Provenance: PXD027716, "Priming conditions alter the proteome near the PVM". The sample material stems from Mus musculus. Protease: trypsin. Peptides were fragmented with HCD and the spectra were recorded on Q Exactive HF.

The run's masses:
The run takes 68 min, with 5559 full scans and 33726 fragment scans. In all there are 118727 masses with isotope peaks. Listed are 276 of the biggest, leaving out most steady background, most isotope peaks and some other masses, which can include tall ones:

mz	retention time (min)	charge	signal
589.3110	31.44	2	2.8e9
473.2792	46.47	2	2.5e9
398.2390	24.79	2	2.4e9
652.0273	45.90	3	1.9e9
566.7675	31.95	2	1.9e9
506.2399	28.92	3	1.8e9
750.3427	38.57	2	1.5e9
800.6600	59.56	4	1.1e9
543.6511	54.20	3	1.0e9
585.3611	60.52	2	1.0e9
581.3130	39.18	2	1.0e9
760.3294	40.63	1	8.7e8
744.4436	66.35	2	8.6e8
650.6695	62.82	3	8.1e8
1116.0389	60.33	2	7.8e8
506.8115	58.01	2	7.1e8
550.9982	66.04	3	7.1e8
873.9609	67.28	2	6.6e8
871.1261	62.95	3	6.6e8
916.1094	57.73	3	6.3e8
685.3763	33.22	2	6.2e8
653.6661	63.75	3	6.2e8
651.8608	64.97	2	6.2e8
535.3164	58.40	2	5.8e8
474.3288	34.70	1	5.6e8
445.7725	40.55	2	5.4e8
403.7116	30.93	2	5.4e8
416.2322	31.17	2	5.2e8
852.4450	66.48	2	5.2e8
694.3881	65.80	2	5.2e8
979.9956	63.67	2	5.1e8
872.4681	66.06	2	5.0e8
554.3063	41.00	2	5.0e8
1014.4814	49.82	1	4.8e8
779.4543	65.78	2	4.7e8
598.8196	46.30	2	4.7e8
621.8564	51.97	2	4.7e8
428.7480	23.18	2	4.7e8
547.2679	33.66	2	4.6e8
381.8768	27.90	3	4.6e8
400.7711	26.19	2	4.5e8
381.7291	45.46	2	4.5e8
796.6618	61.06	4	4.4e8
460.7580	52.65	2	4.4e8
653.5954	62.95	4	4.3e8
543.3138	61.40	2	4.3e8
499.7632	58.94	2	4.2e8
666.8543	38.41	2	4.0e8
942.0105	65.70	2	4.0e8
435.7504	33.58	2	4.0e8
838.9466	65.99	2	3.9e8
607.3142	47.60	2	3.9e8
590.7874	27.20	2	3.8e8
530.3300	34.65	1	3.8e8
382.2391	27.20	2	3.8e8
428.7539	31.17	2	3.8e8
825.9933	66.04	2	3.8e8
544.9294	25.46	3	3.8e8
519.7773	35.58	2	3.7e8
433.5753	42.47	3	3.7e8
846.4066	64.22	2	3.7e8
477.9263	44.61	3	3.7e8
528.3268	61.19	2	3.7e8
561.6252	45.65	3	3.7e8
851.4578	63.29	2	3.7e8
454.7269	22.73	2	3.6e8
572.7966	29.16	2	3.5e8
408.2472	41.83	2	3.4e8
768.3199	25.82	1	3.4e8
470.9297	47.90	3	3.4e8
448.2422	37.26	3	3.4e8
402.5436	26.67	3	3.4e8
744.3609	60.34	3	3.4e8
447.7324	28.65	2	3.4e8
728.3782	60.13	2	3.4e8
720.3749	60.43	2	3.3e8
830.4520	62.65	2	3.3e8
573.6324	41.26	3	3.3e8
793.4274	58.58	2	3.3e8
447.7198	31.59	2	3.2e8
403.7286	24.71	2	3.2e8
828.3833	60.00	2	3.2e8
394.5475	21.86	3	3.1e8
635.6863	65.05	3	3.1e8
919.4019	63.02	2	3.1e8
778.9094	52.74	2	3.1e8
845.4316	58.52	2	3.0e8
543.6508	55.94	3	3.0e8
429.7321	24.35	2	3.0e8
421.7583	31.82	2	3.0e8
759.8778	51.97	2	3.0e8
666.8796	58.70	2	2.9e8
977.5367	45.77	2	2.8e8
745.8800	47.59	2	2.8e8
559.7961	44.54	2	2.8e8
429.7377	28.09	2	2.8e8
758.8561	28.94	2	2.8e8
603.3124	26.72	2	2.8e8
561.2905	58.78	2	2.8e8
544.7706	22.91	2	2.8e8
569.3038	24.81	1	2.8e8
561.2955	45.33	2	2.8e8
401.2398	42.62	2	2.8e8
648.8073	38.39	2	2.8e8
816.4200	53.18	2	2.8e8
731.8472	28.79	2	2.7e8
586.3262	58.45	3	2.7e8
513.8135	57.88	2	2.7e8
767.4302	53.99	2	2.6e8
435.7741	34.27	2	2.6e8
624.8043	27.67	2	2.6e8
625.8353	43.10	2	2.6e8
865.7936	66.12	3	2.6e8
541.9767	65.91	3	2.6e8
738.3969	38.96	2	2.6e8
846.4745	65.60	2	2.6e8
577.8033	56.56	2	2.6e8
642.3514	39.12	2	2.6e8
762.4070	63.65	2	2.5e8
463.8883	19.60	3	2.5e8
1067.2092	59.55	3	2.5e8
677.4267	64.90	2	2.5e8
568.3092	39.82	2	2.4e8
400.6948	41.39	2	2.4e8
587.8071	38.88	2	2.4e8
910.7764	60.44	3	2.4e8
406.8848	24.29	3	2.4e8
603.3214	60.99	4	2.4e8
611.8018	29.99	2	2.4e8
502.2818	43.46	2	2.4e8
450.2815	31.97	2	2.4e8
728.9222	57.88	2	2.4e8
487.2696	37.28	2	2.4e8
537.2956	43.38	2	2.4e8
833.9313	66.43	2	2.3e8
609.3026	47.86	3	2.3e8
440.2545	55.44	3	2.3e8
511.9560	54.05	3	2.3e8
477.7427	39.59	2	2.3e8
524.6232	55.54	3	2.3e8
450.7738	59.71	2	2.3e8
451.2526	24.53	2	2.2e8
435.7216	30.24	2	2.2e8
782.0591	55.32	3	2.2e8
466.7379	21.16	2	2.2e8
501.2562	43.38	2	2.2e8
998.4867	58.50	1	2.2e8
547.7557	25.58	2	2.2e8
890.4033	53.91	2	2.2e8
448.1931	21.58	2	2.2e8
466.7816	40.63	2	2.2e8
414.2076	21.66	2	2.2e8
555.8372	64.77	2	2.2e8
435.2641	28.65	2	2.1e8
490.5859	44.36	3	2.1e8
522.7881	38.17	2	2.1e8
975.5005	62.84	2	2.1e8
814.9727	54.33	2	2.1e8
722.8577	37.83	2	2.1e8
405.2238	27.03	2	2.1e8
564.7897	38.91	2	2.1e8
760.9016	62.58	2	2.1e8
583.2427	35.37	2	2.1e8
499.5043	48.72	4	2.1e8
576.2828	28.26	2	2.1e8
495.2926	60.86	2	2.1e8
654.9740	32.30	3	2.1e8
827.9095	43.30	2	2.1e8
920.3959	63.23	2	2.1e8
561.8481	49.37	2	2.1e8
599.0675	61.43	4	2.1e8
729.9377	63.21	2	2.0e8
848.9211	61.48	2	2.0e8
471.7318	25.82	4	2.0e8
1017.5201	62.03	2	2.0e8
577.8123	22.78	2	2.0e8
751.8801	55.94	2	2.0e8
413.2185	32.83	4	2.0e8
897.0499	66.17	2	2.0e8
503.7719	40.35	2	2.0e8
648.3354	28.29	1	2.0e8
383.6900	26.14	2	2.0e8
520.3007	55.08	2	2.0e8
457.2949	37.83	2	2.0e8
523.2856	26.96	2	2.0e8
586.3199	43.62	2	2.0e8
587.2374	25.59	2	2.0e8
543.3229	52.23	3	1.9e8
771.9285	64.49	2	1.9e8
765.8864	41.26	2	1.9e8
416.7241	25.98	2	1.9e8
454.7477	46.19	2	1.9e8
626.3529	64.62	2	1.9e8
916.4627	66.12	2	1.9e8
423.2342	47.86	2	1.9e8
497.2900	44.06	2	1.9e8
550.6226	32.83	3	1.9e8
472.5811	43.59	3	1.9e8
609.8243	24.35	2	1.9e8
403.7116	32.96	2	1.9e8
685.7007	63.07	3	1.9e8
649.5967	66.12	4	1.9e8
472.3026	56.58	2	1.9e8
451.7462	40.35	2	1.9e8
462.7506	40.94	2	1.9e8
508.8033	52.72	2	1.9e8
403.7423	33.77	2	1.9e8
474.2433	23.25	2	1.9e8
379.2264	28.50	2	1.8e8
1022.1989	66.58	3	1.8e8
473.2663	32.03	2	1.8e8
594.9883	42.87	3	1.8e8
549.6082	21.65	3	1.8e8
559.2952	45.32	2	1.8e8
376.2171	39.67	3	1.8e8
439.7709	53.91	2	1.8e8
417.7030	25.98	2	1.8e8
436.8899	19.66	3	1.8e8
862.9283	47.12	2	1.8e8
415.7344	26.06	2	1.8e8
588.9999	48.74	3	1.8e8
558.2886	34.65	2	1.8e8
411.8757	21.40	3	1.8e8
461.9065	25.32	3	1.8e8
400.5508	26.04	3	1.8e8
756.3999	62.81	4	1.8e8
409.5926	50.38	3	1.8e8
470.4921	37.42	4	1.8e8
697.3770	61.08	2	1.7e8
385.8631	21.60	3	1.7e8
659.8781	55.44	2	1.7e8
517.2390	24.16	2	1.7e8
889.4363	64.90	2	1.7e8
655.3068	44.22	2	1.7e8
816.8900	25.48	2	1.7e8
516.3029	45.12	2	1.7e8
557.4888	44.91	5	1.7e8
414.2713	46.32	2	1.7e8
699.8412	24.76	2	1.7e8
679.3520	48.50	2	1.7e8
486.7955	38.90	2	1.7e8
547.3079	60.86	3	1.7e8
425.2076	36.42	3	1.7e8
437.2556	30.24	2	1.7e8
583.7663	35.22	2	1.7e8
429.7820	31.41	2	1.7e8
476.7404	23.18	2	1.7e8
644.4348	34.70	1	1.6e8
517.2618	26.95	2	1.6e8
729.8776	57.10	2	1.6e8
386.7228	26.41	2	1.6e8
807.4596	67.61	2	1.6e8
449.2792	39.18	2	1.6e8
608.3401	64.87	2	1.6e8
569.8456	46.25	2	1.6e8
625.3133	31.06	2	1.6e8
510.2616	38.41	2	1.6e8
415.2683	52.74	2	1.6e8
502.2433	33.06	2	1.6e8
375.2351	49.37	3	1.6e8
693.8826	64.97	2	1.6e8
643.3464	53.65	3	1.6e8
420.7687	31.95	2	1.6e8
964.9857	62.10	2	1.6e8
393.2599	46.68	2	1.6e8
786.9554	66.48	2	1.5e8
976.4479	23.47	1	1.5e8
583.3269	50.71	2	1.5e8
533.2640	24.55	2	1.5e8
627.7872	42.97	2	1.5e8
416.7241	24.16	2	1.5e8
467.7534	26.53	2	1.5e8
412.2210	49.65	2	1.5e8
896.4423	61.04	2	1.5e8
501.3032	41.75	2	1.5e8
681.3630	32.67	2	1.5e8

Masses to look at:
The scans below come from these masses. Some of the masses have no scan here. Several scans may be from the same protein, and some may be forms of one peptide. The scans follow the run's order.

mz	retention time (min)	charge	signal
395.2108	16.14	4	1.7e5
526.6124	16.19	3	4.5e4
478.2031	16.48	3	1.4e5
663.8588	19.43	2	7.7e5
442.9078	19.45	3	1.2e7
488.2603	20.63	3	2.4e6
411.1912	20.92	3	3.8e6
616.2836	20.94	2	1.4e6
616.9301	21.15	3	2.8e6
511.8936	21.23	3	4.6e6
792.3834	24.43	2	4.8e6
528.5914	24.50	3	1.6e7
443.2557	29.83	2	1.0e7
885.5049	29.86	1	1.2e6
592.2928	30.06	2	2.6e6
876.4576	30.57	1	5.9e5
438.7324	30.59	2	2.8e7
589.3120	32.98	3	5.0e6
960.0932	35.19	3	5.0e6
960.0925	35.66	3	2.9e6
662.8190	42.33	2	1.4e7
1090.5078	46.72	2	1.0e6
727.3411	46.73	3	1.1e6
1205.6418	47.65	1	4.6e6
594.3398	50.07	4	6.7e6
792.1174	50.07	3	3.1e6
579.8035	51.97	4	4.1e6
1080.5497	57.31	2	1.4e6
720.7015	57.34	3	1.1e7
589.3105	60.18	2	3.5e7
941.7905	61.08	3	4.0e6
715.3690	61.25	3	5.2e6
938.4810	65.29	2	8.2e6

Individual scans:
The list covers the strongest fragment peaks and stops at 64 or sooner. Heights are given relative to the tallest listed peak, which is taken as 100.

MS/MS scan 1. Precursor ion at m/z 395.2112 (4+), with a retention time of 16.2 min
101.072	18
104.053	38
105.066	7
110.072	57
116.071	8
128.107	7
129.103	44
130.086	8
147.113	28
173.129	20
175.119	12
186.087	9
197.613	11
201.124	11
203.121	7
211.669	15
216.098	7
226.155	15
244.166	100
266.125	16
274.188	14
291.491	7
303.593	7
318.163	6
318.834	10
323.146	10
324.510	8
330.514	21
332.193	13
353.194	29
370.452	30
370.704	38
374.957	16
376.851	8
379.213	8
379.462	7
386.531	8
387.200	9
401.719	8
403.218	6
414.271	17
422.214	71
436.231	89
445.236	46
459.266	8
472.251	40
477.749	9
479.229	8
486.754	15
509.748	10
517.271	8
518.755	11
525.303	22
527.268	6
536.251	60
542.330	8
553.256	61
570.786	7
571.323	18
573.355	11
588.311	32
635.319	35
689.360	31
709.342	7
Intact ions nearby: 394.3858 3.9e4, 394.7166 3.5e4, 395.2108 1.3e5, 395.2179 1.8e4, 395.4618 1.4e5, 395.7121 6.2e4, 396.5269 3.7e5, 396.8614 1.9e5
Fragment annotation: y2 244.166, b8-H2O^2+ 436.231, H immonium 110.072, b8^2+ 445.236, y1-H2O 129.103, M immonium 104.053, y6 689.360, b6^2+ 353.194, y1 147.113, y5-NH3 525.303, Q immonium 101.072, y4 414.271, y2-H2O 226.155, b9^2+ 518.755, b9-H2O^2+ 509.748, b7^2+ 401.719, precursor-CH4SO^4+ 379.213, y1-NH3 130.086, y5 542.330, b3-NH3^2+ 203.121, precursor-CH4SO^4+ isotope 379.462
Likeliest peptide: HKRPGEPSM(+15.99)QGIPK (prob. 0.99)
Protein: Integrator complex subunit 6 (Ints6, Q6PCM2)

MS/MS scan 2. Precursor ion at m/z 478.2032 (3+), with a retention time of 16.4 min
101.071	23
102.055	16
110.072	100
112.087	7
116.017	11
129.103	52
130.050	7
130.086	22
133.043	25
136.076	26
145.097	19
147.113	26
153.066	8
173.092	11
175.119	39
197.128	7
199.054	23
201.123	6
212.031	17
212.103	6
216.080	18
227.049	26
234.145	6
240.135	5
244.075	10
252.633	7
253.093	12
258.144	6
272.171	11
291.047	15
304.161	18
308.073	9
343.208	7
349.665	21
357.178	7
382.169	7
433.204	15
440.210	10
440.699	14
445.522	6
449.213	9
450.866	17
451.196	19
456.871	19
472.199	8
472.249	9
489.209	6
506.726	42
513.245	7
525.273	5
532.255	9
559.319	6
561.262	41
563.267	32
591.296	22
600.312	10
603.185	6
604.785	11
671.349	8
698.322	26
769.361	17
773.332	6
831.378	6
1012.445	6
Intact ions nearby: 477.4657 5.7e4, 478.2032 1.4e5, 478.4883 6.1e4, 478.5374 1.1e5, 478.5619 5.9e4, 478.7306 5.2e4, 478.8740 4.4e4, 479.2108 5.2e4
Fragment annotation: H immonium 110.072, y8^2+ 506.726, y4 561.262, y1 175.119, y9^2+ 563.267, y5 698.322, a1 133.043, Q immonium 101.071, y5^2+ 349.665, precursor-CH4SO^3+ 456.871, y2 304.161, y6 769.361, E immonium 102.055, y3 433.204, y7-NH3^2+ 440.699, y7-H2O^2+ 440.210, b2-CH4SO 244.075, b2 308.073, y7^2+ 449.213, precursor-H2O^3+ 472.199, int. IDQ 357.178, R-NH3 immonium 112.087, y8 1012.445
Likeliest peptide: C(+57.02)M(+15.99)IDQAHQEER (prob. 0.99)
Protein: Eukaryotic translation initiation factor 3 subunit K (Eif3k, Q9DBZ5)

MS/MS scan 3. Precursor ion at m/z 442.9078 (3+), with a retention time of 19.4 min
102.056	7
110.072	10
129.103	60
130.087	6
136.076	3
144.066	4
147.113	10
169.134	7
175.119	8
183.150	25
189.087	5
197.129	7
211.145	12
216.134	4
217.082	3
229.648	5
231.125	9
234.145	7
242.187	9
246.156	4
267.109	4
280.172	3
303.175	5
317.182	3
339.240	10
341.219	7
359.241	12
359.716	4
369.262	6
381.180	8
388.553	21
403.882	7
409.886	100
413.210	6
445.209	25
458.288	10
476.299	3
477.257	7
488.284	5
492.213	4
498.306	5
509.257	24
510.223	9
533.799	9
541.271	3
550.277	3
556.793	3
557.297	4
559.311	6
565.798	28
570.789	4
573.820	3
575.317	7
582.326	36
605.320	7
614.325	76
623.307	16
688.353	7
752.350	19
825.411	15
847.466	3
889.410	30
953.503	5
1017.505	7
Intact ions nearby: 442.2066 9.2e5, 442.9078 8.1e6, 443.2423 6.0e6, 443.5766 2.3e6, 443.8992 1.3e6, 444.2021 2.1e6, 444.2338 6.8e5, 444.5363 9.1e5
Fragment annotation: y10^3+ 409.886, y10^2+ 614.325, y1-H2O 129.103, y10-CH4SO^2+ 582.326, y7 889.410, y9^2+ 565.798, y7^2+ 445.209, y8^2+ 509.257, y6 752.350, y5 623.307, y7-CH4SO 825.411, b4-NH3^2+ 211.145, int. PLK 339.240, H immonium 110.072, y1 147.113, y9-CH4SO^2+ 533.799, y4 510.223, int. LK 242.187, y3 381.180, y8-CH4SO^2+ 477.257, y10-H2O^2+ 605.320, E immonium 102.056, a2 169.134, y2 234.145, y6-CH4SO 688.353, b2 197.129, y8 1017.505, y1-NH3 130.087, y5-CH4SO 559.311, y7-CH4SO^2+ 413.210, y8-CH4SO 953.503, y4-H2O 492.213, y2-H2O 216.134, y9-H2O^2+ isotope 557.297, int. HE 267.109, y3-CH4SO 317.182, int. PLKH 476.299, y9-H2O^2+ 556.793
Likeliest peptide: VPLKHELEM(+15.99)SK (prob. 0.99)
Protein: Receptor-type tyrosine-protein phosphatase C (Ptprc, P06800)

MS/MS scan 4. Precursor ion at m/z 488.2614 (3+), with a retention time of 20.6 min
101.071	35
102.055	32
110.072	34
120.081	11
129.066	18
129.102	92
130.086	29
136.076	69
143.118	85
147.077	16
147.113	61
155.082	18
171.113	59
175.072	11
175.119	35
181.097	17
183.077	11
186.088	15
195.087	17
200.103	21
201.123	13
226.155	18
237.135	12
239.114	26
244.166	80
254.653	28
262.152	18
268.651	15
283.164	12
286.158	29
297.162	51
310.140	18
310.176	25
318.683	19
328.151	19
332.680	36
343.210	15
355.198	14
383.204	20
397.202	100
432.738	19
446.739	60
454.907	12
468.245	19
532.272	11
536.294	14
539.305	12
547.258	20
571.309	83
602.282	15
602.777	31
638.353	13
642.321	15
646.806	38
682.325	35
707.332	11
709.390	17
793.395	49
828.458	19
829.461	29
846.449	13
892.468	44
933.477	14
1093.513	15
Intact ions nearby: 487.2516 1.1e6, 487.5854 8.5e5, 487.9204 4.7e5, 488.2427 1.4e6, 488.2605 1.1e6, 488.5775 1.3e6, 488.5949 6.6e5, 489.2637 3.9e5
Fragment annotation: b7^2+ 397.202, y1-H2O 129.102, y5 571.309, y2 244.166, y1 147.113, b8^2+ 446.739, b5^2+ 297.162, b7 793.395, b8 892.468, b6^2+ 332.680, H immonium 110.072, E immonium 102.055, y5^2+ 286.158, y1-NH3 130.086, int. PTE 328.151, int. PTE-H2O 310.140, y2-H2O 226.155, b4^2+ 268.651, y3-H2O 355.198, b4 536.294
Likeliest peptide: LREHGAEVPTEPK (prob. 0.99)
Protein: EH domain binding protein 1-like 1 (Ehbp1l1, E9QP49)
Another precursor seems to contribute: VAAQC(+57.02)SHAAVSAYK [z=3] - b2 171.113, y2 310.176, y4 468.245, y6 638.353, y7 709.390, y8 846.449, y9 933.477, y10 1093.513

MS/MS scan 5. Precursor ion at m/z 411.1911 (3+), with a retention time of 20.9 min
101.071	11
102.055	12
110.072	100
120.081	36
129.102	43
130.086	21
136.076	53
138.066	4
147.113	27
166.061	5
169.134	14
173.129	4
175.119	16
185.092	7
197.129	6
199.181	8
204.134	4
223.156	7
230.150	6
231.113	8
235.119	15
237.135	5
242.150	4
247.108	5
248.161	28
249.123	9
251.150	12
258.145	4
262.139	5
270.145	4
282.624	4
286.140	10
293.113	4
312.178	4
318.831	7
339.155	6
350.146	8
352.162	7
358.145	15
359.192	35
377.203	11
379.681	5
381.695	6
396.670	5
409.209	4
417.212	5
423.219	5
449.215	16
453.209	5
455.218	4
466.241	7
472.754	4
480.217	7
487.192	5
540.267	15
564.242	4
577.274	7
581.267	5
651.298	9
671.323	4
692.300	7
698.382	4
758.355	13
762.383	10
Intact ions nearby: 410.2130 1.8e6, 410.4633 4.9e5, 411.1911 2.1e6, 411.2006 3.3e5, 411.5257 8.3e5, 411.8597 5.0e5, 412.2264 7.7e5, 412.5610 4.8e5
Fragment annotation: H immonium 110.072, Y immonium 136.076, y1-H2O 129.102, y3-H2O 359.192, y2 248.161, y1 147.113, y1-NH3 130.086, b4 449.215, int. PH 235.119, y4 540.267, E immonium 102.055, Q immonium 101.071, y3 377.203, y5-NH3 651.298, b3 350.146, int. HVDQ 480.217, b6 692.300, int. HVD 352.162, a2 185.092, int. PHVDQ 577.274, y2-H2O 230.150, int. HV 237.135, b5 564.242, b5^2+ 282.624, int. YE 293.113
Likeliest peptide: DPHVDQYETK (prob. 0.99)
Protein: EH domain binding protein 1-like 1 (Ehbp1l1, E9QP49)

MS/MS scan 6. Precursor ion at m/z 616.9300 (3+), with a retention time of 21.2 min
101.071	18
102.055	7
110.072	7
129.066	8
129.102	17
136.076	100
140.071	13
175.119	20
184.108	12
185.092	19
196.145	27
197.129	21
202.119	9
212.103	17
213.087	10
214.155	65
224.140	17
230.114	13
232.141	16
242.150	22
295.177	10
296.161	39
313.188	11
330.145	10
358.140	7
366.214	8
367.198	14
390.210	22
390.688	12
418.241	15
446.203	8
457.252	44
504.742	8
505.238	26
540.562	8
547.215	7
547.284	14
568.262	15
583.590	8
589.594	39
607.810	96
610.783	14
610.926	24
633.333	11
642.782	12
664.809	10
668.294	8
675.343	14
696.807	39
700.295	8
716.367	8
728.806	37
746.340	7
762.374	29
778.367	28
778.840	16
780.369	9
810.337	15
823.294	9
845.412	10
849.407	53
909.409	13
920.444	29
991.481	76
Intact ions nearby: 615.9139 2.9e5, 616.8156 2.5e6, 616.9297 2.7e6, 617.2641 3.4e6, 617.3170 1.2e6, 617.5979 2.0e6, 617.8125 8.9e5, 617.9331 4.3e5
Fragment annotation: Y immonium 136.076, y12-CH4SO^2+ 696.807, y12^2+ 728.806, y4 505.238, precursor-H2O^3+ 610.926, y3 390.210, y1 175.119, a1 101.071, b2-H2O 212.103, y13^2+ 810.337, y10-CH4SO^2+ 610.783, y7 909.409, b2 230.114, y10^2+ 642.782, y6^2+ 390.688, y5 633.333, y7-CH4SO 845.412, b2-NH3 213.087, y6 780.369, a2 202.119, b7-H2O 823.294, y8^2+ 504.742, y11^2+ 700.295, y13^3+ 540.562, y6-CH4SO 716.367, y7-H2O^2+ 446.203, y11-CH4SO^2+ 668.294, b5-H2O 547.215, E immonium 102.055
Likeliest peptide: QTYGDM(+15.99)EVEM(+15.99)KDTNR (prob. 0.99)
Protein: Receptor-type tyrosine-protein phosphatase C (Ptprc, P06800)
Another precursor seems to contribute: QIAASSQESVGR [z=2] - y2 232.141, b2 242.150, b3 313.188, y4 418.241, y5 547.284, y6 675.343, y7 762.374, y8 849.407, y9 920.444, y10 991.481

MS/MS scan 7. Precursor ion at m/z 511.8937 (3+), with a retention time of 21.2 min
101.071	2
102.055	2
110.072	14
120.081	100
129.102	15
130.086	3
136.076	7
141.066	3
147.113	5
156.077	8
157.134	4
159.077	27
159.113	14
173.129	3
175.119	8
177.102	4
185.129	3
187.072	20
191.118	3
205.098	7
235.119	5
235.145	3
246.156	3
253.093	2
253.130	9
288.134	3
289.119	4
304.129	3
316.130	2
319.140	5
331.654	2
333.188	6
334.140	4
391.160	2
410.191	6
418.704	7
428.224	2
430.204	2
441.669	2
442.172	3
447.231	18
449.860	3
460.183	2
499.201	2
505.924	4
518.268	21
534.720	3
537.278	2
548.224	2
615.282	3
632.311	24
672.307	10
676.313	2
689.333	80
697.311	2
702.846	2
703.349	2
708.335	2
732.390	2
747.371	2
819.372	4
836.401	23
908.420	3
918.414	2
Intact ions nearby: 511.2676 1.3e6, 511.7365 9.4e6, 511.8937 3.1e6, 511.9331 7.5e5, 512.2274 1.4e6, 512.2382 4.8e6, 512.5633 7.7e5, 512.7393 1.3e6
Fragment annotation: F immonium 120.081, H immonium 110.072, a2 159.113, y2 253.130, y1 156.077, y2-H2O 235.119, y11^3+ 449.860, b9^2+ 534.720, y6 697.311, b8^2+ 499.201, y5 537.278
Likeliest peptide: SVHDNHFC(+57.02)AVNPH (prob. 0.60)
Protein: Coronin-2A (Coro2a, Q8C0P5), if the peptide is right

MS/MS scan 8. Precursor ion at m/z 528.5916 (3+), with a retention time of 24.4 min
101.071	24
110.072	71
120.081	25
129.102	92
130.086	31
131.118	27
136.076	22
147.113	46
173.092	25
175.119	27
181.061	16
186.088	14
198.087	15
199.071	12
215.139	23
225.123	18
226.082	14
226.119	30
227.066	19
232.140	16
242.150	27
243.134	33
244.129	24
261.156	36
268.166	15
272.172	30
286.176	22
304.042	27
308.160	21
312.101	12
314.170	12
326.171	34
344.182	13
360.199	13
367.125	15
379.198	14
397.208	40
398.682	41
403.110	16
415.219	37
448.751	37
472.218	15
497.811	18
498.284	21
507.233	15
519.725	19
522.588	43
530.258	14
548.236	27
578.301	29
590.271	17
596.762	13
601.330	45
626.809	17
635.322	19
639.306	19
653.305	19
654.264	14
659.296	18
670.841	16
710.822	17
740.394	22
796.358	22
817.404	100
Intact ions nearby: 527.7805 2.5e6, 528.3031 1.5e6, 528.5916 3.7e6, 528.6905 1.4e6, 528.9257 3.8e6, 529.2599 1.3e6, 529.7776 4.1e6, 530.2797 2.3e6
Fragment annotation: y1-H2O 129.102, y1 147.113, precursor-H2O^3+ 522.588, y8^2+ 448.751, y2 261.156, y1-NH3 130.086, y10^2+ 578.301, b10-H2O^2+ 548.236, a1 101.071, y2-NH3 244.129, y7 740.394, y9^2+ 498.284, y11^2+ 635.322, b9-H2O^2+ 519.725, b2-NH3 227.066, b12-H2O^2+ 653.305, y11-NH3^2+ 626.809, b13-NH3^2+ 710.822, y12^2+ 670.841, int. GPL 268.166, b2-H2O 226.082, b11-H2O^2+ 596.762
Likeliest peptide: QDANC(+57.02)VRPDGPLNK (prob. 0.99)
Protein: Receptor-type tyrosine-protein phosphatase C (Ptprc, P06800)

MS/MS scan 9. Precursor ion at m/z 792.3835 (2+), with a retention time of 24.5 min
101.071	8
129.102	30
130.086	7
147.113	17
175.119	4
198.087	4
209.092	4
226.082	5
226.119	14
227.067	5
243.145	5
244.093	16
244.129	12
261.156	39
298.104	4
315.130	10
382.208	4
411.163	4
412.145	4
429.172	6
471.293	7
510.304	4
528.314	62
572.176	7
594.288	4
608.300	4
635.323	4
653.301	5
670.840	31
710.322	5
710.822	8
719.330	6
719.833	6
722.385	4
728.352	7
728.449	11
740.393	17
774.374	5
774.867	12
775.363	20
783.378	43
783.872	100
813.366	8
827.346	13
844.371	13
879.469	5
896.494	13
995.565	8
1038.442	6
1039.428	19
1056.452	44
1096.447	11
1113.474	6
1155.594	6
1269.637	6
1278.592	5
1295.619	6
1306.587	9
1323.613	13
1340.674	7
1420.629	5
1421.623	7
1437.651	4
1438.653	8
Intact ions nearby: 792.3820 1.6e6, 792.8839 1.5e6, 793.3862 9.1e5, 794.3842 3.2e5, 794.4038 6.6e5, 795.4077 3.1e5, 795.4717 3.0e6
The same neutral mass as scan 8, in a different charge state and at about the same time. The peaks in common include that scan's y1, y2, y7, y11^2+ and y12^2+.
Fragment annotation: precursor-NH3^2+ 783.872, y5 528.314, b9 1056.452, precursor-H2O^2+ 783.378, y2 261.156, y12^2+ 670.840, y1-H2O 129.102, b9-NH3 1039.428, y7 740.393, y1 147.113, b2 244.093, b12 1323.613, y8 896.494, b7-NH3 827.346, b7 844.371, y2-NH3 244.129, b10-NH3 1096.447, b3 315.130, b12-NH3 1306.587, b13-NH3^2+ 710.822, a1 101.071, y9 995.565, y1-NH3 130.086, b5-NH3 572.176, y12 1340.674, b13-NH3 isotope 1421.623, y13^2+ 728.352, y4 471.293, y10 1155.594, y11 1269.637, a12 1295.619, b13^2+ isotope 719.833, b9-H2O 1038.442, b10 1113.474, b4 429.172, b13^2+ 719.330, b2-NH3 227.067, b13-NH3 1420.629, b13-H2O^2+ 710.322, b12-H2O^2+ 653.301, b2-H2O 226.082, y8-NH3 879.469, y2-H2O 243.145, b4-NH3 412.145, b13 1437.651, int. GPLN 382.208, y11^2+ 635.323, b3-NH3 298.104, int. PDGPLN 594.288, b4-H2O 411.163, y7-H2O 722.385
Likeliest peptide: QDANC(+57.02)VRPDGPLNK (prob. 0.99)
Protein: Receptor-type tyrosine-protein phosphatase C (Ptprc, P06800)

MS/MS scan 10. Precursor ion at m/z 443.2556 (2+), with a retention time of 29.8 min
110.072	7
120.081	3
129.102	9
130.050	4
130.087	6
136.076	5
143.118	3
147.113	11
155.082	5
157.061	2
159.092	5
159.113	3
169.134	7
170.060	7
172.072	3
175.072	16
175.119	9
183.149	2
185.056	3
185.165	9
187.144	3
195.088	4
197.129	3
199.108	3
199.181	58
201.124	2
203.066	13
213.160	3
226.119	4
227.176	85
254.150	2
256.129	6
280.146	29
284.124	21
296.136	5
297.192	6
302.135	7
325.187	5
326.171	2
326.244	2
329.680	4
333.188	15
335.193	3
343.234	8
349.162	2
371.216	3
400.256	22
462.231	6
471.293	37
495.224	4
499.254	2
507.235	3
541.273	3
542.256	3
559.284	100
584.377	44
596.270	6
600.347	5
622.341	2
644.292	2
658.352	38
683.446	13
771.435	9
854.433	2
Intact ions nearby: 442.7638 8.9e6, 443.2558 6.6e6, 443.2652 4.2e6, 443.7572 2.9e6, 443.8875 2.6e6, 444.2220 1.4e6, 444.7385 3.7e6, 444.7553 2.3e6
Fragment annotation: y6 584.377, y5 471.293, y4 400.256, b3-H2O 284.124, a2 175.072, b2 203.066, y7 683.446, y1 147.113, y1-H2O 129.102, y3 343.234, b3 302.135, y1-NH3 130.087, int. AGPV 325.187, int. AGP 226.119, b2-H2O 185.056, int. GPV 254.150
Likeliest peptide: DSVIAGPVK (prob. 0.99)
Protein: Coronin-2A (Coro2a, Q8C0P5)

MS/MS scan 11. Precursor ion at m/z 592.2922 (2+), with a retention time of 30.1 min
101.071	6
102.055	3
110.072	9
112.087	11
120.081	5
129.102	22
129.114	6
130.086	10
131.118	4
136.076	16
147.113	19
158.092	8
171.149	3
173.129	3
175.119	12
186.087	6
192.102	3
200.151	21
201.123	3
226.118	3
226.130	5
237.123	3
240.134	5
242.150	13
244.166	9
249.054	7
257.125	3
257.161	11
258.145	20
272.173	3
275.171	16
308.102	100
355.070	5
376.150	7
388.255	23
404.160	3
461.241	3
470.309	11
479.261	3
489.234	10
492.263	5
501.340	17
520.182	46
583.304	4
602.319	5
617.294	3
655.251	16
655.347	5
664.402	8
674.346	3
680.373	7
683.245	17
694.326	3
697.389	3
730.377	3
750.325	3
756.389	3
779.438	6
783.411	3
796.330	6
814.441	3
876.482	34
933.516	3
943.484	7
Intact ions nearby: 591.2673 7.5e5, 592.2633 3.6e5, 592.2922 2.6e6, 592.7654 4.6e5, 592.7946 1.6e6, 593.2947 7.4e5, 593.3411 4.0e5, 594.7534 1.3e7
Fragment annotation: b2 308.102, b4 520.182, y7 876.482, y3 388.255, y1-H2O 129.102, y2-NH3 258.145, y1 147.113, y4 501.340, b5 683.245, y2 275.171, a5 655.251, Y immonium 136.076, int. IQ 242.150, R-NH3 immonium 112.087, y2-H2O 257.161, int. PDYI 489.234, y1-NH3 130.086, y5 664.402, int. PDY 376.150, int. C(+47.98)P 249.054, b6 796.330, Q immonium 101.071, a1 129.114, int. PDYII 602.319, int. PDYIIQ 730.377
Likeliest peptide: RC(+47.98)PDYIIQK (prob. 0.90)
Protein: Receptor-type tyrosine-protein phosphatase C (Ptprc, P06800)

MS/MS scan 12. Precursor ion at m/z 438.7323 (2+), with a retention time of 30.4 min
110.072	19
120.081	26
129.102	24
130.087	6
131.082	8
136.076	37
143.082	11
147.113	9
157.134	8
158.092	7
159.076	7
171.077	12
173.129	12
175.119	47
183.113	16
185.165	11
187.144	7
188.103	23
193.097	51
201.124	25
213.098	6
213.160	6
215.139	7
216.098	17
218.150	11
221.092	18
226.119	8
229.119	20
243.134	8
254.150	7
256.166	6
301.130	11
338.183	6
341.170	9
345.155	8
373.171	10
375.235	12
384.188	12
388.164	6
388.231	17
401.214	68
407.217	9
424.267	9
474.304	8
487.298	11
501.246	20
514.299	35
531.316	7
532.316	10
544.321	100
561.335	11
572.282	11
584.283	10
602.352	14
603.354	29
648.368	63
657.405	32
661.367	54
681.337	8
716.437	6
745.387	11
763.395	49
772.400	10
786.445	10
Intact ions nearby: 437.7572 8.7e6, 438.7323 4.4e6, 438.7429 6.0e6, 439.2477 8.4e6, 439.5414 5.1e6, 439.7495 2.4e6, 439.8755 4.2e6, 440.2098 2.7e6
Fragment annotation: y3 401.214, y5 661.367, y1 175.119, y4 514.299, F immonium 120.081, a2 188.103, b2 216.098, y3-NH3 384.188, y6-NH3 745.387, b3-H2O 345.155, y1-NH3 158.092
Likeliest peptide: NTFIPER (prob. 0.99)
Protein: Receptor-type tyrosine-protein phosphatase C (Ptprc, P06800)
Another precursor seems to contribute: GYIGVVNR [z=2] - b2 221.092, y3 388.231, y4 487.298, y5 544.321, y6 657.405

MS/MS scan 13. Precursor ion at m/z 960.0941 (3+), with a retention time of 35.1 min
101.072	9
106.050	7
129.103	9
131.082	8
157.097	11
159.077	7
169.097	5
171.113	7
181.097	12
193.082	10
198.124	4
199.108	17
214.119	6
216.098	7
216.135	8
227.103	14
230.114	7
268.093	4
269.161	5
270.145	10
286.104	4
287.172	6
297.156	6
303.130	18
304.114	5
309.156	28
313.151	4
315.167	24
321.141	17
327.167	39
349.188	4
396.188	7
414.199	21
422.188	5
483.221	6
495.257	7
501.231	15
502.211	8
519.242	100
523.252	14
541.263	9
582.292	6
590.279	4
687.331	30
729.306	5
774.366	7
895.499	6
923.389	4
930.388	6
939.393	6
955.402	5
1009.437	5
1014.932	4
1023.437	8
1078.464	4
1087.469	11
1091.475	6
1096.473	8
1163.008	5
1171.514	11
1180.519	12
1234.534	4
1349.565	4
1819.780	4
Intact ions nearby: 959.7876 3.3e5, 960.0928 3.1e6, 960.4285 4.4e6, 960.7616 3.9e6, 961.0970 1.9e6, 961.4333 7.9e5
Fragment annotation: y5 519.242, int. PTQ 327.167, y7 687.331, int. PTQ-H2O 309.156, b4 315.167, int. PTQS 414.199, y3-H2O 303.130, int. TP 199.108, y3 321.141, y5-H2O 501.231, int. PE 227.103, b6-H2O 523.252, b25^2+ 1180.519, int. TP-H2O 181.097, b25-H2O^2+ 1171.514, b2 157.097, int. APT 270.145, y2 193.082, b6 541.263, a2 129.103, Q immonium 101.072, b23^2+ 1096.473, int. GT-CO 131.082, y5-NH3 502.211, y1 106.050, y8 774.366, int. TP-CO 171.113, int. PAPTQ 495.257, int. GT 159.077, int. TN 216.098, int. TQ 230.114, a4 287.172, b3 214.119, b4-H2O 297.156, int. PAPTQS 582.292, int. PA 169.097, y3-NH3 304.114, y4 422.188, y6 590.279, int. PTN 313.151
Likeliest peptide: GVGTPEPTNSAEEPEHAAN(+0.98)GSASPAPTQSS (prob. 0.65) or GVGTPEPTN(+0.98)SAEEPEHAANGSASPAPTQSS (prob. 0.10)
Protein: Receptor-type tyrosine-protein phosphatase C (Ptprc, P06800), if the peptide is right

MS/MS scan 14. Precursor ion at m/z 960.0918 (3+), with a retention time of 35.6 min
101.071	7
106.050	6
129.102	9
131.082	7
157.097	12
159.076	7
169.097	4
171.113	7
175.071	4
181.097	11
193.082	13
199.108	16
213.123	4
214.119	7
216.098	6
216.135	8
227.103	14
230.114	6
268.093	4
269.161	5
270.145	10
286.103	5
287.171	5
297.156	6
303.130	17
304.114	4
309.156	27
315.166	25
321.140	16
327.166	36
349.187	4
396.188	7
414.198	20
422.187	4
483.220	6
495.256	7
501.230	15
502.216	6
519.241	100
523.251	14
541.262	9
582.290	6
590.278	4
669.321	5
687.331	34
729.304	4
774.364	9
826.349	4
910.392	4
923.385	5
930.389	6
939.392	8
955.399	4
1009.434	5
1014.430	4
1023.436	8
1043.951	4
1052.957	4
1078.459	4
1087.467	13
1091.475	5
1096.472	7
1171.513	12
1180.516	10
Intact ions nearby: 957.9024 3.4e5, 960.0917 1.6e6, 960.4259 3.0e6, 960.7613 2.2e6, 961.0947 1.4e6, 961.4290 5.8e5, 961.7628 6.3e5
Fragment annotation: y5 519.241, int. PTQ 327.166, y7 687.331, int. PTQ-H2O 309.156, b4 315.166, int. PTQS 414.198, y3-H2O 303.130, int. TP 199.108, y3 321.140, y5-H2O 501.230, b6-H2O 523.251, int. PE 227.103, y2 193.082, b2 157.097, b25-H2O^2+ 1171.513, int. TP-H2O 181.097, b25^2+ 1180.516, int. APT 270.145, b6 541.262, y8 774.364, a2 129.102, int. GT-CO 131.082, b23^2+ 1096.472, int. GT 159.076, int. TP-CO 171.113, Q immonium 101.071, int. PAPTQ 495.256, b3 214.119, y1 106.050, int. PAPTQS 582.290, int. TQ 230.114, y5-NH3 502.216, int. TN 216.098, b4-H2O 297.156, a4 287.171, y7-H2O 669.321, int. PA 169.097, y6 590.278, y3-NH3 304.114, y4 422.187, y2-H2O 175.071, b22-H2O^2+ 1043.951, b22^2+ 1052.957
Likeliest peptide: GVGTPEPTNSAEEPEHAAN(+0.98)GSASPAPTQSS (prob. 0.75) or GVGTPEPTN(+0.98)SAEEPEHAANGSASPAPTQSS (prob. 0.15)
Protein: Receptor-type tyrosine-protein phosphatase C (Ptprc, P06800)

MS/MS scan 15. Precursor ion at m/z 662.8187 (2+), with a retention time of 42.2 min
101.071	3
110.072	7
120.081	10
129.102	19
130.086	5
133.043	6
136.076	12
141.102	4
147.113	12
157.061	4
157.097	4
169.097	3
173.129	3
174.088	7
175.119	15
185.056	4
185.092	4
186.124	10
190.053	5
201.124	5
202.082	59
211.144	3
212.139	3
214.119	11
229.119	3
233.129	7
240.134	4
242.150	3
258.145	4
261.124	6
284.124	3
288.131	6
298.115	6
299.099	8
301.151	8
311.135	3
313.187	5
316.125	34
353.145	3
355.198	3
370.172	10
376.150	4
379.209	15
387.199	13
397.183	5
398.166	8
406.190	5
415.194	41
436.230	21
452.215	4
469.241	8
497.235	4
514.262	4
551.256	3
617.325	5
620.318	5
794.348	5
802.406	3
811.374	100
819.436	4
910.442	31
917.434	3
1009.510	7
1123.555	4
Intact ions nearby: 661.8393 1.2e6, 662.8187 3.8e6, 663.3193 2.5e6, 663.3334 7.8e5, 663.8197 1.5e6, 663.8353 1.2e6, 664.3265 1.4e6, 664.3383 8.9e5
Fragment annotation: y6 811.374, b2 202.082, b4 415.194, b3 316.125, y7 910.442, y3 436.230, y1 175.119, a4 387.199, Y immonium 136.076, int. NV 214.119, F immonium 120.081, int. NV-CO 186.124, int. SNV 301.151, b4-NH3 398.166, b3-NH3 299.099, a2 174.088, int. PY-CO 233.129, y8 1009.510, b3-H2O 298.115, a3 288.131, int. PY 261.124, b4-H2O 397.183, y6^2+ 406.190, y6-NH3 794.348, int. NVV 313.187, b2-NH3 185.056, b5-NH3 497.235, int. PYD 376.150, y9 1123.555, b5 514.262, y4 551.256
Likeliest peptide: NSNVVPYDFNR (prob. 0.99)
Protein: Receptor-type tyrosine-protein phosphatase C (Ptprc, P06800)

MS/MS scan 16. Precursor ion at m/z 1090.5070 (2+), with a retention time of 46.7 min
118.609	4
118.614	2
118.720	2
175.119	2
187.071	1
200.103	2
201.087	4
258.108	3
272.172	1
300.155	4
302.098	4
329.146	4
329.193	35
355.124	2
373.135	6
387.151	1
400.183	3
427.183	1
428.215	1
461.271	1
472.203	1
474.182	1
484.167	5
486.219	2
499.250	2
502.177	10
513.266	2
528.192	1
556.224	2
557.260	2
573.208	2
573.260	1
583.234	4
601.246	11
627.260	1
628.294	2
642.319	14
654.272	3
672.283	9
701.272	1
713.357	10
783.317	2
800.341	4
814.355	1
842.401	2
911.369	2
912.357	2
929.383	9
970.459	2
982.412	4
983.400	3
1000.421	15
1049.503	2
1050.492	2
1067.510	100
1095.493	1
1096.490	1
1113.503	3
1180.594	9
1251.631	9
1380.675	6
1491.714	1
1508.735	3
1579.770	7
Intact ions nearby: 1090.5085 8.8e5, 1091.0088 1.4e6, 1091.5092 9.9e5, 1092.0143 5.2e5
Fragment annotation: y10 1067.510, y3 329.193, b10 1000.421, y6 642.319, b6 601.246, y7 713.357, b5 502.177, y11 1180.594, b9 929.383, b7 672.283, y12 1251.631, y15 1579.770, b4 373.135, y13 1380.675, b5-H2O 484.167, b3 302.098, int. AQE 329.146, b8 800.341, b6-H2O 583.234, int. EA 201.087, int. AEV 300.155, b10-H2O 982.412, y14 1508.735, int. QE 258.108, b11 1113.503, int. AQEA 400.183, b7-H2O 654.272, b10-NH3 983.400, y8 842.401, b9-H2O 911.369, y10-NH3 1050.492, y1 175.119, y10-H2O 1049.503, y9 970.459, int. AQ 200.103, b8-NH3 783.317, b9-NH3 912.357, b4-H2O 355.124, int. GEAE 387.151, y14-NH3 1491.714, int. GE 187.071, a5 474.182, int. EVAQ 428.215, b11-H2O isotope 1096.490, b11-H2O 1095.493, y2 272.172
Likeliest peptide: DGEAEVAQEAIPQEAPTDGPR (prob. 0.99)
Protein: EH domain binding protein 1-like 1 (Ehbp1l1, E9QP49)

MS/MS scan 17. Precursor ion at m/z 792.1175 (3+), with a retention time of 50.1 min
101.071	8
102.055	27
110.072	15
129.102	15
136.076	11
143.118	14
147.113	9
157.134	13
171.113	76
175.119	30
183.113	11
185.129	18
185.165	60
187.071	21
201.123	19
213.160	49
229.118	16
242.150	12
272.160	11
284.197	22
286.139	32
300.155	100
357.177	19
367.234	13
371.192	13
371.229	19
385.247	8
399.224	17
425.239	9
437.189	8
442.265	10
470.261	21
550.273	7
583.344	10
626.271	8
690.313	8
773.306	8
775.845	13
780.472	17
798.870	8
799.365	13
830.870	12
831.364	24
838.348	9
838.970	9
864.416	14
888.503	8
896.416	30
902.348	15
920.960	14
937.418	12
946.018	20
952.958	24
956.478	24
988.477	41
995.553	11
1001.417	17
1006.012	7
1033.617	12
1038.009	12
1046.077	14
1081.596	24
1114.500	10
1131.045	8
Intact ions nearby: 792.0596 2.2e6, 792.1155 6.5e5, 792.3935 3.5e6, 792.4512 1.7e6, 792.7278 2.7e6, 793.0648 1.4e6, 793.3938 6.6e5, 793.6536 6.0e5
Fragment annotation: a2 185.165, b2 213.160, y1 175.119, y21^2+ 1081.596, b3 284.197, b19^2+ 946.018, y7 780.472, H immonium 110.072, y20^2+ 1046.077, b4-H2O 367.234, y10 1033.617, b20^2+ 995.553, int. ATV 272.160, y16^2+ 838.970, y17^2+ 888.503, Q immonium 101.071, b4 385.247
Likeliest peptide: VLATVDVNLAHHAGPVPAQVPLR (prob. 0.90)
Protein: EH domain binding protein 1-like 1 (Ehbp1l1, E9QP49)
Another precursor seems to contribute: LGEVALLQGNHQIVEM(+15.99)C(+57.02)YQR [z=3] - b2 171.113, b3 300.155, b4 399.224, b5 470.261, b6 583.344, y4 626.271, y5 773.306, y6 902.348, y7 1001.417, y8 1114.500

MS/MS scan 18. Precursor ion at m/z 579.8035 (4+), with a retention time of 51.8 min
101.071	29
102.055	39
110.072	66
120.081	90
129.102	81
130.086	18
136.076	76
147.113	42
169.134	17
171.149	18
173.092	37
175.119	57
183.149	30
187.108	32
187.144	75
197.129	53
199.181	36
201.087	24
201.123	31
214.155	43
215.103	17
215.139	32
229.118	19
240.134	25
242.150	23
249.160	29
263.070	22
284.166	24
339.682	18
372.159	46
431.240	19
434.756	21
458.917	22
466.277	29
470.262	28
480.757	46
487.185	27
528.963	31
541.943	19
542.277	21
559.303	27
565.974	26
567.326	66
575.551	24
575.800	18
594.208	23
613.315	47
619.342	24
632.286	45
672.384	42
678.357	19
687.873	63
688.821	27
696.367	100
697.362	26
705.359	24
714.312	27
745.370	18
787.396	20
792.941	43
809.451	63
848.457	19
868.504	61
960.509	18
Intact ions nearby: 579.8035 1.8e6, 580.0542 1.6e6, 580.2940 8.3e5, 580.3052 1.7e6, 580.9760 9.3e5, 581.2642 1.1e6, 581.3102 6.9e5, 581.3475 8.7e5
Fragment annotation: y5 696.367, Y immonium 136.076, y4 567.326, H immonium 110.072, y11^2+ 687.873, y6 809.451, y1 175.119, b3-NH3 372.159, b11-H2O^2+ 632.286, a2 214.155, y13^2+ 792.941, E immonium 102.055, int. DV-CO 187.108, int. VE-CO 201.123, y13^3+ 528.963, a1 101.071, y3 466.277, b6-H2O 714.312, b4-NH3 487.185, y10^2+ 619.342, y4^2+ 284.166, precursor-NH3^4+ 575.551, b2 242.150, y11^3+ 458.917, int. M(+15.99)D 263.070, int. VE 229.118, y5-H2O 678.357, y14-H2O^2+ 848.457, precursor-NH3^4+ isotope 575.800, b13-H2O^2+ 745.370, y5-H2O^2+ 339.682, int. DV 215.103
Likeliest peptide: QLM(+15.99)DVEPIHSDILLETYKR (prob. 0.99)
Protein: Receptor-type tyrosine-protein phosphatase C (Ptprc, P06800)

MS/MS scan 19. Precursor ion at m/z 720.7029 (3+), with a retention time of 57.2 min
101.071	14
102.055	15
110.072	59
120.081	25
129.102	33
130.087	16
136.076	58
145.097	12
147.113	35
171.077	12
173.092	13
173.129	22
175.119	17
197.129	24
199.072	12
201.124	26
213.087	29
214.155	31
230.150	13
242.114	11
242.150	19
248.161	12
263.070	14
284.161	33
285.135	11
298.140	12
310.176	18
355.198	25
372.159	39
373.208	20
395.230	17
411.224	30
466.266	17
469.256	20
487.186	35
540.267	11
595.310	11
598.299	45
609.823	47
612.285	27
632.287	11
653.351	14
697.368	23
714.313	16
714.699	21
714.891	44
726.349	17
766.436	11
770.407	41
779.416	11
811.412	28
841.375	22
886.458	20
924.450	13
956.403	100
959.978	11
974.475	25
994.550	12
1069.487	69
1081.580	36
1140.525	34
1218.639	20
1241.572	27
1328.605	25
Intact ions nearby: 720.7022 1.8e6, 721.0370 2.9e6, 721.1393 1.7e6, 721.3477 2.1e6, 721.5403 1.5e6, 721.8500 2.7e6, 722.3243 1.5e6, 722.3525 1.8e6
Against scan 18, this peptide measures about 156.10 Da lighter. Shared peaks include that scan's b2. Moved by the same mass, divided by the ion's charge: that scan's y3 to 310.176 (y2 here), y4 to 411.224 (y3 here), y5 to 540.267 (y4 here), y6 to 653.351 (y5 here), y11^2+ to 609.823 (y10^2+ here).
Fragment annotation: H immonium 110.072, Y immonium 136.076, y10^2+ 609.823, y12^2+ 714.891, y13-H2O^2+ 770.407, b3-NH3 372.159, y9 1081.580, y1 147.113, b4-NH3 487.186, y1-H2O 129.102, a2 214.155, y3 411.224, precursor-H2O^3+ 714.699, y10 1218.639, y15^2+ 886.458, b2 242.150, y2 310.176, y1-NH3 130.087, b6-H2O 714.313, E immonium 102.055, int. M(+15.99)D 263.070, y5 653.351, a1 101.071, b8-H2O 924.450, y8 994.550, y6 766.436, b11-H2O^2+ 632.287, y4 540.267, y13^2+ 779.416, y16^2+ 959.978
Likeliest peptide: QLM(+15.99)DVEPIHSDILLETYK (prob. 0.99)
Protein: Receptor-type tyrosine-protein phosphatase C (Ptprc, P06800)

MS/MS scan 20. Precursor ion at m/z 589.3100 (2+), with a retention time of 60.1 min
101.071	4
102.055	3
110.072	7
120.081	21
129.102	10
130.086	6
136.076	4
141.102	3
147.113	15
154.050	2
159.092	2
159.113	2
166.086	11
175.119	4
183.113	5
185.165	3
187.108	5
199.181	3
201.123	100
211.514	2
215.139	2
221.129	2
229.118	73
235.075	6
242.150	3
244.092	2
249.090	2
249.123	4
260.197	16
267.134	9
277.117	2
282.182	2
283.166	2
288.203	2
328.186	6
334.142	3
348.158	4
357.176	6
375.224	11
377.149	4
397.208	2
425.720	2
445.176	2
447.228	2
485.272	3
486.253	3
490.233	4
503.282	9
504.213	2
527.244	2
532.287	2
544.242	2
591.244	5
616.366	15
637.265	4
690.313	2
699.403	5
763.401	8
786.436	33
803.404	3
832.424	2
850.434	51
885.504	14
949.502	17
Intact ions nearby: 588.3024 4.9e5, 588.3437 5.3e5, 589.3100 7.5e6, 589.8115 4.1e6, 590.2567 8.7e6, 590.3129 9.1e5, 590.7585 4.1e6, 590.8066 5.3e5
Fragment annotation: a2 201.123, b2 229.118, y7 850.434, y7-CH4SO 786.436, y8 949.502, y2 260.197, y1 147.113, y5 616.366, y8-CH4SO 885.504, y3 375.224, y1-H2O 129.102, y4 503.282, y6 763.401, int. IQD 357.176, b3 328.186, int. SM(+15.99) 235.075, y1-NH3 130.086, y6-CH4SO 699.403, int. VS 187.108, int. SM(+15.99)I 348.158, Q immonium 101.071, y4-NH3 486.253, b7 803.404, y4-H2O 485.272, int. VSM(+15.99) 334.142, int. IQ 242.150, y7^2+ 425.720, y7-H2O 832.424, int. VS-CO 159.113, int. QD 244.092, b5-H2O 544.242, int. M(+15.99)IQD 504.213, int. LVSM(+15.99) 447.228, b4-H2O 397.208
Likeliest peptide: DLVSM(+15.99)IQDLK (prob. 0.99)
Protein: Receptor-type tyrosine-protein phosphatase C (Ptprc, P06800)

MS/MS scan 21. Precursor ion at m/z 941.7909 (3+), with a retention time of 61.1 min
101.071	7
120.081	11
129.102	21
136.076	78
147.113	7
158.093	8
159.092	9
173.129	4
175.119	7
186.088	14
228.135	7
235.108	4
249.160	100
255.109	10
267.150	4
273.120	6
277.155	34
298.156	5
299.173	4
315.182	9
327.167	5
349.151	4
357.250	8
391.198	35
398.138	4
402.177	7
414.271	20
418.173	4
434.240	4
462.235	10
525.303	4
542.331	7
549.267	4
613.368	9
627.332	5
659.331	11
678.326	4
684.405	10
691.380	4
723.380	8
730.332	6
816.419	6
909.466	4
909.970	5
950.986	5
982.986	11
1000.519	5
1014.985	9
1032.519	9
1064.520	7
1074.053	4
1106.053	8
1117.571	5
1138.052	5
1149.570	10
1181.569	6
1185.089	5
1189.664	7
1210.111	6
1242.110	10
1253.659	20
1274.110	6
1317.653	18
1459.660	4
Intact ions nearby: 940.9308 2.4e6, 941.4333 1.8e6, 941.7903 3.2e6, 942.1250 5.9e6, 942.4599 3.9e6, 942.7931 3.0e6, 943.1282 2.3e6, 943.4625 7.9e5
Fragment annotation: a2 249.160, Y immonium 136.076, b3 391.198, b2 277.155, y1-H2O 129.102, y4 414.271, y12 1317.653, int. NA 186.088, F immonium 120.081, y17-CH4SO^2+ 982.986, y12^2+ 659.331, int. NAS-H2O 255.109, y22-CH4SO^2+ 1242.110, y7 684.405, b4 462.235, y20-CH4SO^2+ 1149.570, W immonium 159.092, y17^2+ 1014.985, y18-CH4SO^2+ 1032.519, int. WK 315.182, y6 613.368, y13^2+ 723.380, y3 357.250, int. NA-CO 158.093, y19-CH4SO^2+ 1106.053, int. IN 228.135, Q immonium 101.071, y18^2+ 1064.520, y5 542.331, y1 147.113, y22^2+ 1274.110, y14^2+ 816.419, y20^2+ 1181.569, int. NAS 273.120, y19^2+ 1138.052, int. M(+15.99)SY 398.138, int. INA 299.173, b6-H2O 678.326, a4 434.240, int. SF 235.108, y5-NH3 525.303, b5 549.267
Likeliest peptide: YINASFVM(+15.99)SYWKPEMM(+31.99)IAAQGPLK (prob. 0.45) or YINASFVM(+15.99)SYWKPEM(+31.99)MIAAQGPLK (prob. 0.45)
Protein: Receptor-type tyrosine-protein phosphatase C (Ptprc, P06800)

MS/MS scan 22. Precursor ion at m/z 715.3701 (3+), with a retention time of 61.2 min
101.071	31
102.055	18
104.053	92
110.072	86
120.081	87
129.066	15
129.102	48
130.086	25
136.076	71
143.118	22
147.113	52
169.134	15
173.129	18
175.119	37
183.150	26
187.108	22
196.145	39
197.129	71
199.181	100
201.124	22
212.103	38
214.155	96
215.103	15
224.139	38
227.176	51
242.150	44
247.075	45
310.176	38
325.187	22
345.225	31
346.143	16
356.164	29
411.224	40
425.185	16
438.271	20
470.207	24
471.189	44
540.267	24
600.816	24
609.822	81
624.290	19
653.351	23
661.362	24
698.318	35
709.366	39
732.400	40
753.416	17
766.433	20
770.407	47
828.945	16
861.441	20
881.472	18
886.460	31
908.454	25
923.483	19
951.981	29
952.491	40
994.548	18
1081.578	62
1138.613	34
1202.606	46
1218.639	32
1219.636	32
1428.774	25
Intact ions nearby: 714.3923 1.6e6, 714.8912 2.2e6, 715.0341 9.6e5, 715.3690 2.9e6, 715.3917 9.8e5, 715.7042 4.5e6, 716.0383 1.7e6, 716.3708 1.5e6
Relative to scan 19, the neutral mass is about 16.00 Da lighter. Shared peaks include that scan's y4, y5, y6, y8, y9, y10, y10^2+ and y15^2+. Moved by the same mass, divided by the ion's charge: scan 19's y16^2+ to 951.981.
Fragment annotation: int. IL-CO 199.181, a2 214.155, M immonium 104.053, H immonium 110.072, y10^2+ 609.822, Y immonium 136.076, y9 1081.578, y1 147.113, int. IL 227.176, y1-H2O 129.102, y13-H2O^2+ 770.407, int. MD 247.075, b4-NH3 471.189, b2 242.150, y3 411.224, precursor-H2O^3+ 709.366, b2-H2O 224.139, y2 310.176, b6-H2O 698.318, y10 isotope 1219.636, y10 1218.639, a1 101.071, y15^2+ 886.460, b3-NH3 356.164, y16^2+ 951.981, b8-H2O 908.454, y1-NH3 130.086, y12 1428.774, b4-H2O 470.207, y4 540.267, y10-H2O^2+ 600.816, y5 653.351, int. DV-CO 187.108, y6 766.433, b11-H2O^2+ 624.290, y8 994.548, E immonium 102.055, int. MDV 346.143, y14^2+ 828.945, int. DV 215.103
Likeliest peptide: QLMDVEPIHSDILLETYK (prob. 0.99)
Protein: Receptor-type tyrosine-protein phosphatase C (Ptprc, P06800)

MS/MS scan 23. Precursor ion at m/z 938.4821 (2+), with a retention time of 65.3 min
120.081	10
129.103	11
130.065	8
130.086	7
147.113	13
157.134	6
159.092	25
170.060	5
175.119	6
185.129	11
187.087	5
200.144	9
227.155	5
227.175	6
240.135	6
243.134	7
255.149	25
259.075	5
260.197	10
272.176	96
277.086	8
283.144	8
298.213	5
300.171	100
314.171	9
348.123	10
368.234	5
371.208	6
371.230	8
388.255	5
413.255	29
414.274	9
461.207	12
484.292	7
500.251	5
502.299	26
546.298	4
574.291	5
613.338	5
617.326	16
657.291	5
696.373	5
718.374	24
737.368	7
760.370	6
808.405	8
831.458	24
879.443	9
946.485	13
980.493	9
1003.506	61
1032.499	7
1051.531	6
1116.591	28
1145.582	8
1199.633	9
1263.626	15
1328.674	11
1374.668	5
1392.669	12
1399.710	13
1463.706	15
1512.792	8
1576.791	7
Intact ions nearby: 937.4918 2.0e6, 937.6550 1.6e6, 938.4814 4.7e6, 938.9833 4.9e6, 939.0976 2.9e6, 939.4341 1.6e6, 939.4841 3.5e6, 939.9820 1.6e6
Fragment annotation: b2 300.171, a2 272.176, y9 1003.506, b3 413.255, y10 1116.591, y4 502.299, W immonium 159.092, y7 831.458, y6 718.374, y5 617.326, y13 1463.706, y11 1263.626, y8 946.485, y13-CH4SO 1399.710, y1 147.113, int. LAEM(+15.99) 461.207, y12 1392.669, int. LA 185.129, y1-H2O 129.103, y12-CH4SO 1328.674, y2 260.197, int. AEM(+15.99) 348.123, y11-CH4SO 1199.633, int. LAE 314.171, y3-NH3 371.230, y14-CH4SO 1512.792, int. EM(+15.99) 277.086, y14 1576.791, y1-NH3 130.086, b4 484.292, b6 760.370, int. LA-CO 157.134, int. LL 227.175, int. EM(+15.99)-H2O 259.075, b6-CH4SO 696.373, b12 1374.668, y3 388.255, int. LLA 298.213, b5 613.338
Likeliest peptide: WLLAEM(+15.99)LGDLTDNQLK (prob. 0.99)
Protein: Eukaryotic translation initiation factor 3 subunit K (Eif3k, Q9DBZ5)

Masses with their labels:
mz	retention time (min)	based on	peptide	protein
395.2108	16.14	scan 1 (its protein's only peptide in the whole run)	HKRPGEPSM(+15.99)QGIPK	Ints6 (rests on one peptide)
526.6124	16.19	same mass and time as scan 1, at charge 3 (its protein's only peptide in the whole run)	HKRPGEPSM(+15.99)QGIPK	Ints6 (rests on one peptide)
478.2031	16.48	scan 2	C(+57.02)M(+15.99)IDQAHQEER	Eif3k
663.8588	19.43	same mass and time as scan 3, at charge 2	VPLKHELEM(+15.99)SK	Ptprc
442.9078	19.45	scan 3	VPLKHELEM(+15.99)SK	Ptprc
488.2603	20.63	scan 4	LREHGAEVPTEPK	Ehbp1l1
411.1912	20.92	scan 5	DPHVDQYETK	Ehbp1l1
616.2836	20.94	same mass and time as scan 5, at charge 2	DPHVDQYETK	Ehbp1l1
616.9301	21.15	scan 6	QTYGDM(+15.99)EVEM(+15.99)KDTNR	Ptprc
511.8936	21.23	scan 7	SVHDNHFC(+57.02)AVNPH (uncertain)	Coro2a, if the peptide is right
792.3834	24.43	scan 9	QDANC(+57.02)VRPDGPLNK	Ptprc
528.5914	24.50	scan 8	QDANC(+57.02)VRPDGPLNK	Ptprc
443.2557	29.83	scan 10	DSVIAGPVK	Coro2a
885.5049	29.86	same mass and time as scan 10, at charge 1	DSVIAGPVK	Coro2a
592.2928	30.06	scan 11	RC(+47.98)PDYIIQK	Ptprc
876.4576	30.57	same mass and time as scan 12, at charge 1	NTFIPER	Ptprc
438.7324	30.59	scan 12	NTFIPER	Ptprc
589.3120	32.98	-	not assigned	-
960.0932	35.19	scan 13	GVGTPEPTNSAEEPEHAAN(+0.98)GSASPAPTQSS (uncertain)	Ptprc, if the peptide is right
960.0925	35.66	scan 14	GVGTPEPTNSAEEPEHAAN(+0.98)GSASPAPTQSS (site uncertain)	Ptprc
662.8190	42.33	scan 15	NSNVVPYDFNR	Ptprc
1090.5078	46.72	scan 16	DGEAEVAQEAIPQEAPTDGPR	Ehbp1l1
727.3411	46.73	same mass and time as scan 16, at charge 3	DGEAEVAQEAIPQEAPTDGPR	Ehbp1l1
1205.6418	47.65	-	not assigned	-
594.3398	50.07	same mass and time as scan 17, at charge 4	VLATVDVNLAHHAGPVPAQVPLR	Ehbp1l1
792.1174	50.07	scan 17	VLATVDVNLAHHAGPVPAQVPLR	Ehbp1l1
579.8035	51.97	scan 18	QLM(+15.99)DVEPIHSDILLETYKR	Ptprc
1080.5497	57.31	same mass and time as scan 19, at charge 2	QLM(+15.99)DVEPIHSDILLETYK	Ptprc
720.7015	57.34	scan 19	QLM(+15.99)DVEPIHSDILLETYK	Ptprc
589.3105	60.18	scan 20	DLVSM(+15.99)IQDLK	Ptprc
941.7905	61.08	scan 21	YINASFVM(+15.99)SYWKPEMM(+31.99)IAAQGPLK (site uncertain)	Ptprc
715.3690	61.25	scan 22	QLMDVEPIHSDILLETYK	Ptprc
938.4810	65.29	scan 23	WLLAEM(+15.99)LGDLTDNQLK	Eif3k

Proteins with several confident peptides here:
- Scans 2 and 23: 2 peptides of Eukaryotic translation initiation factor 3 subunit K (Eif3k, Q9DBZ5). These scans cover residues 87-97 and 156-171 of its 218 residues.
- Scans 3, 6, 8, 9, 11, 12, 14, 15, 18, 19, 20, 21 and 22: 11 peptides of Receptor-type tyrosine-protein phosphatase C (Ptprc, P06800). These scans cover residues 332-338, 615-633, 777-785, 963-984, 1006-1029, 1070-1084, 1125-1134, 1244-1257 and 1264-1293 of its 1293 residues. Scan 13 may belong here too.
- Scans 4, 5, 16 and 17: 4 peptides of EH domain binding protein 1-like 1 (Ehbp1l1, E9QP49). These scans cover residues 87-96, 112-134, 1355-1367 and 1393-1413 of its 1718 residues.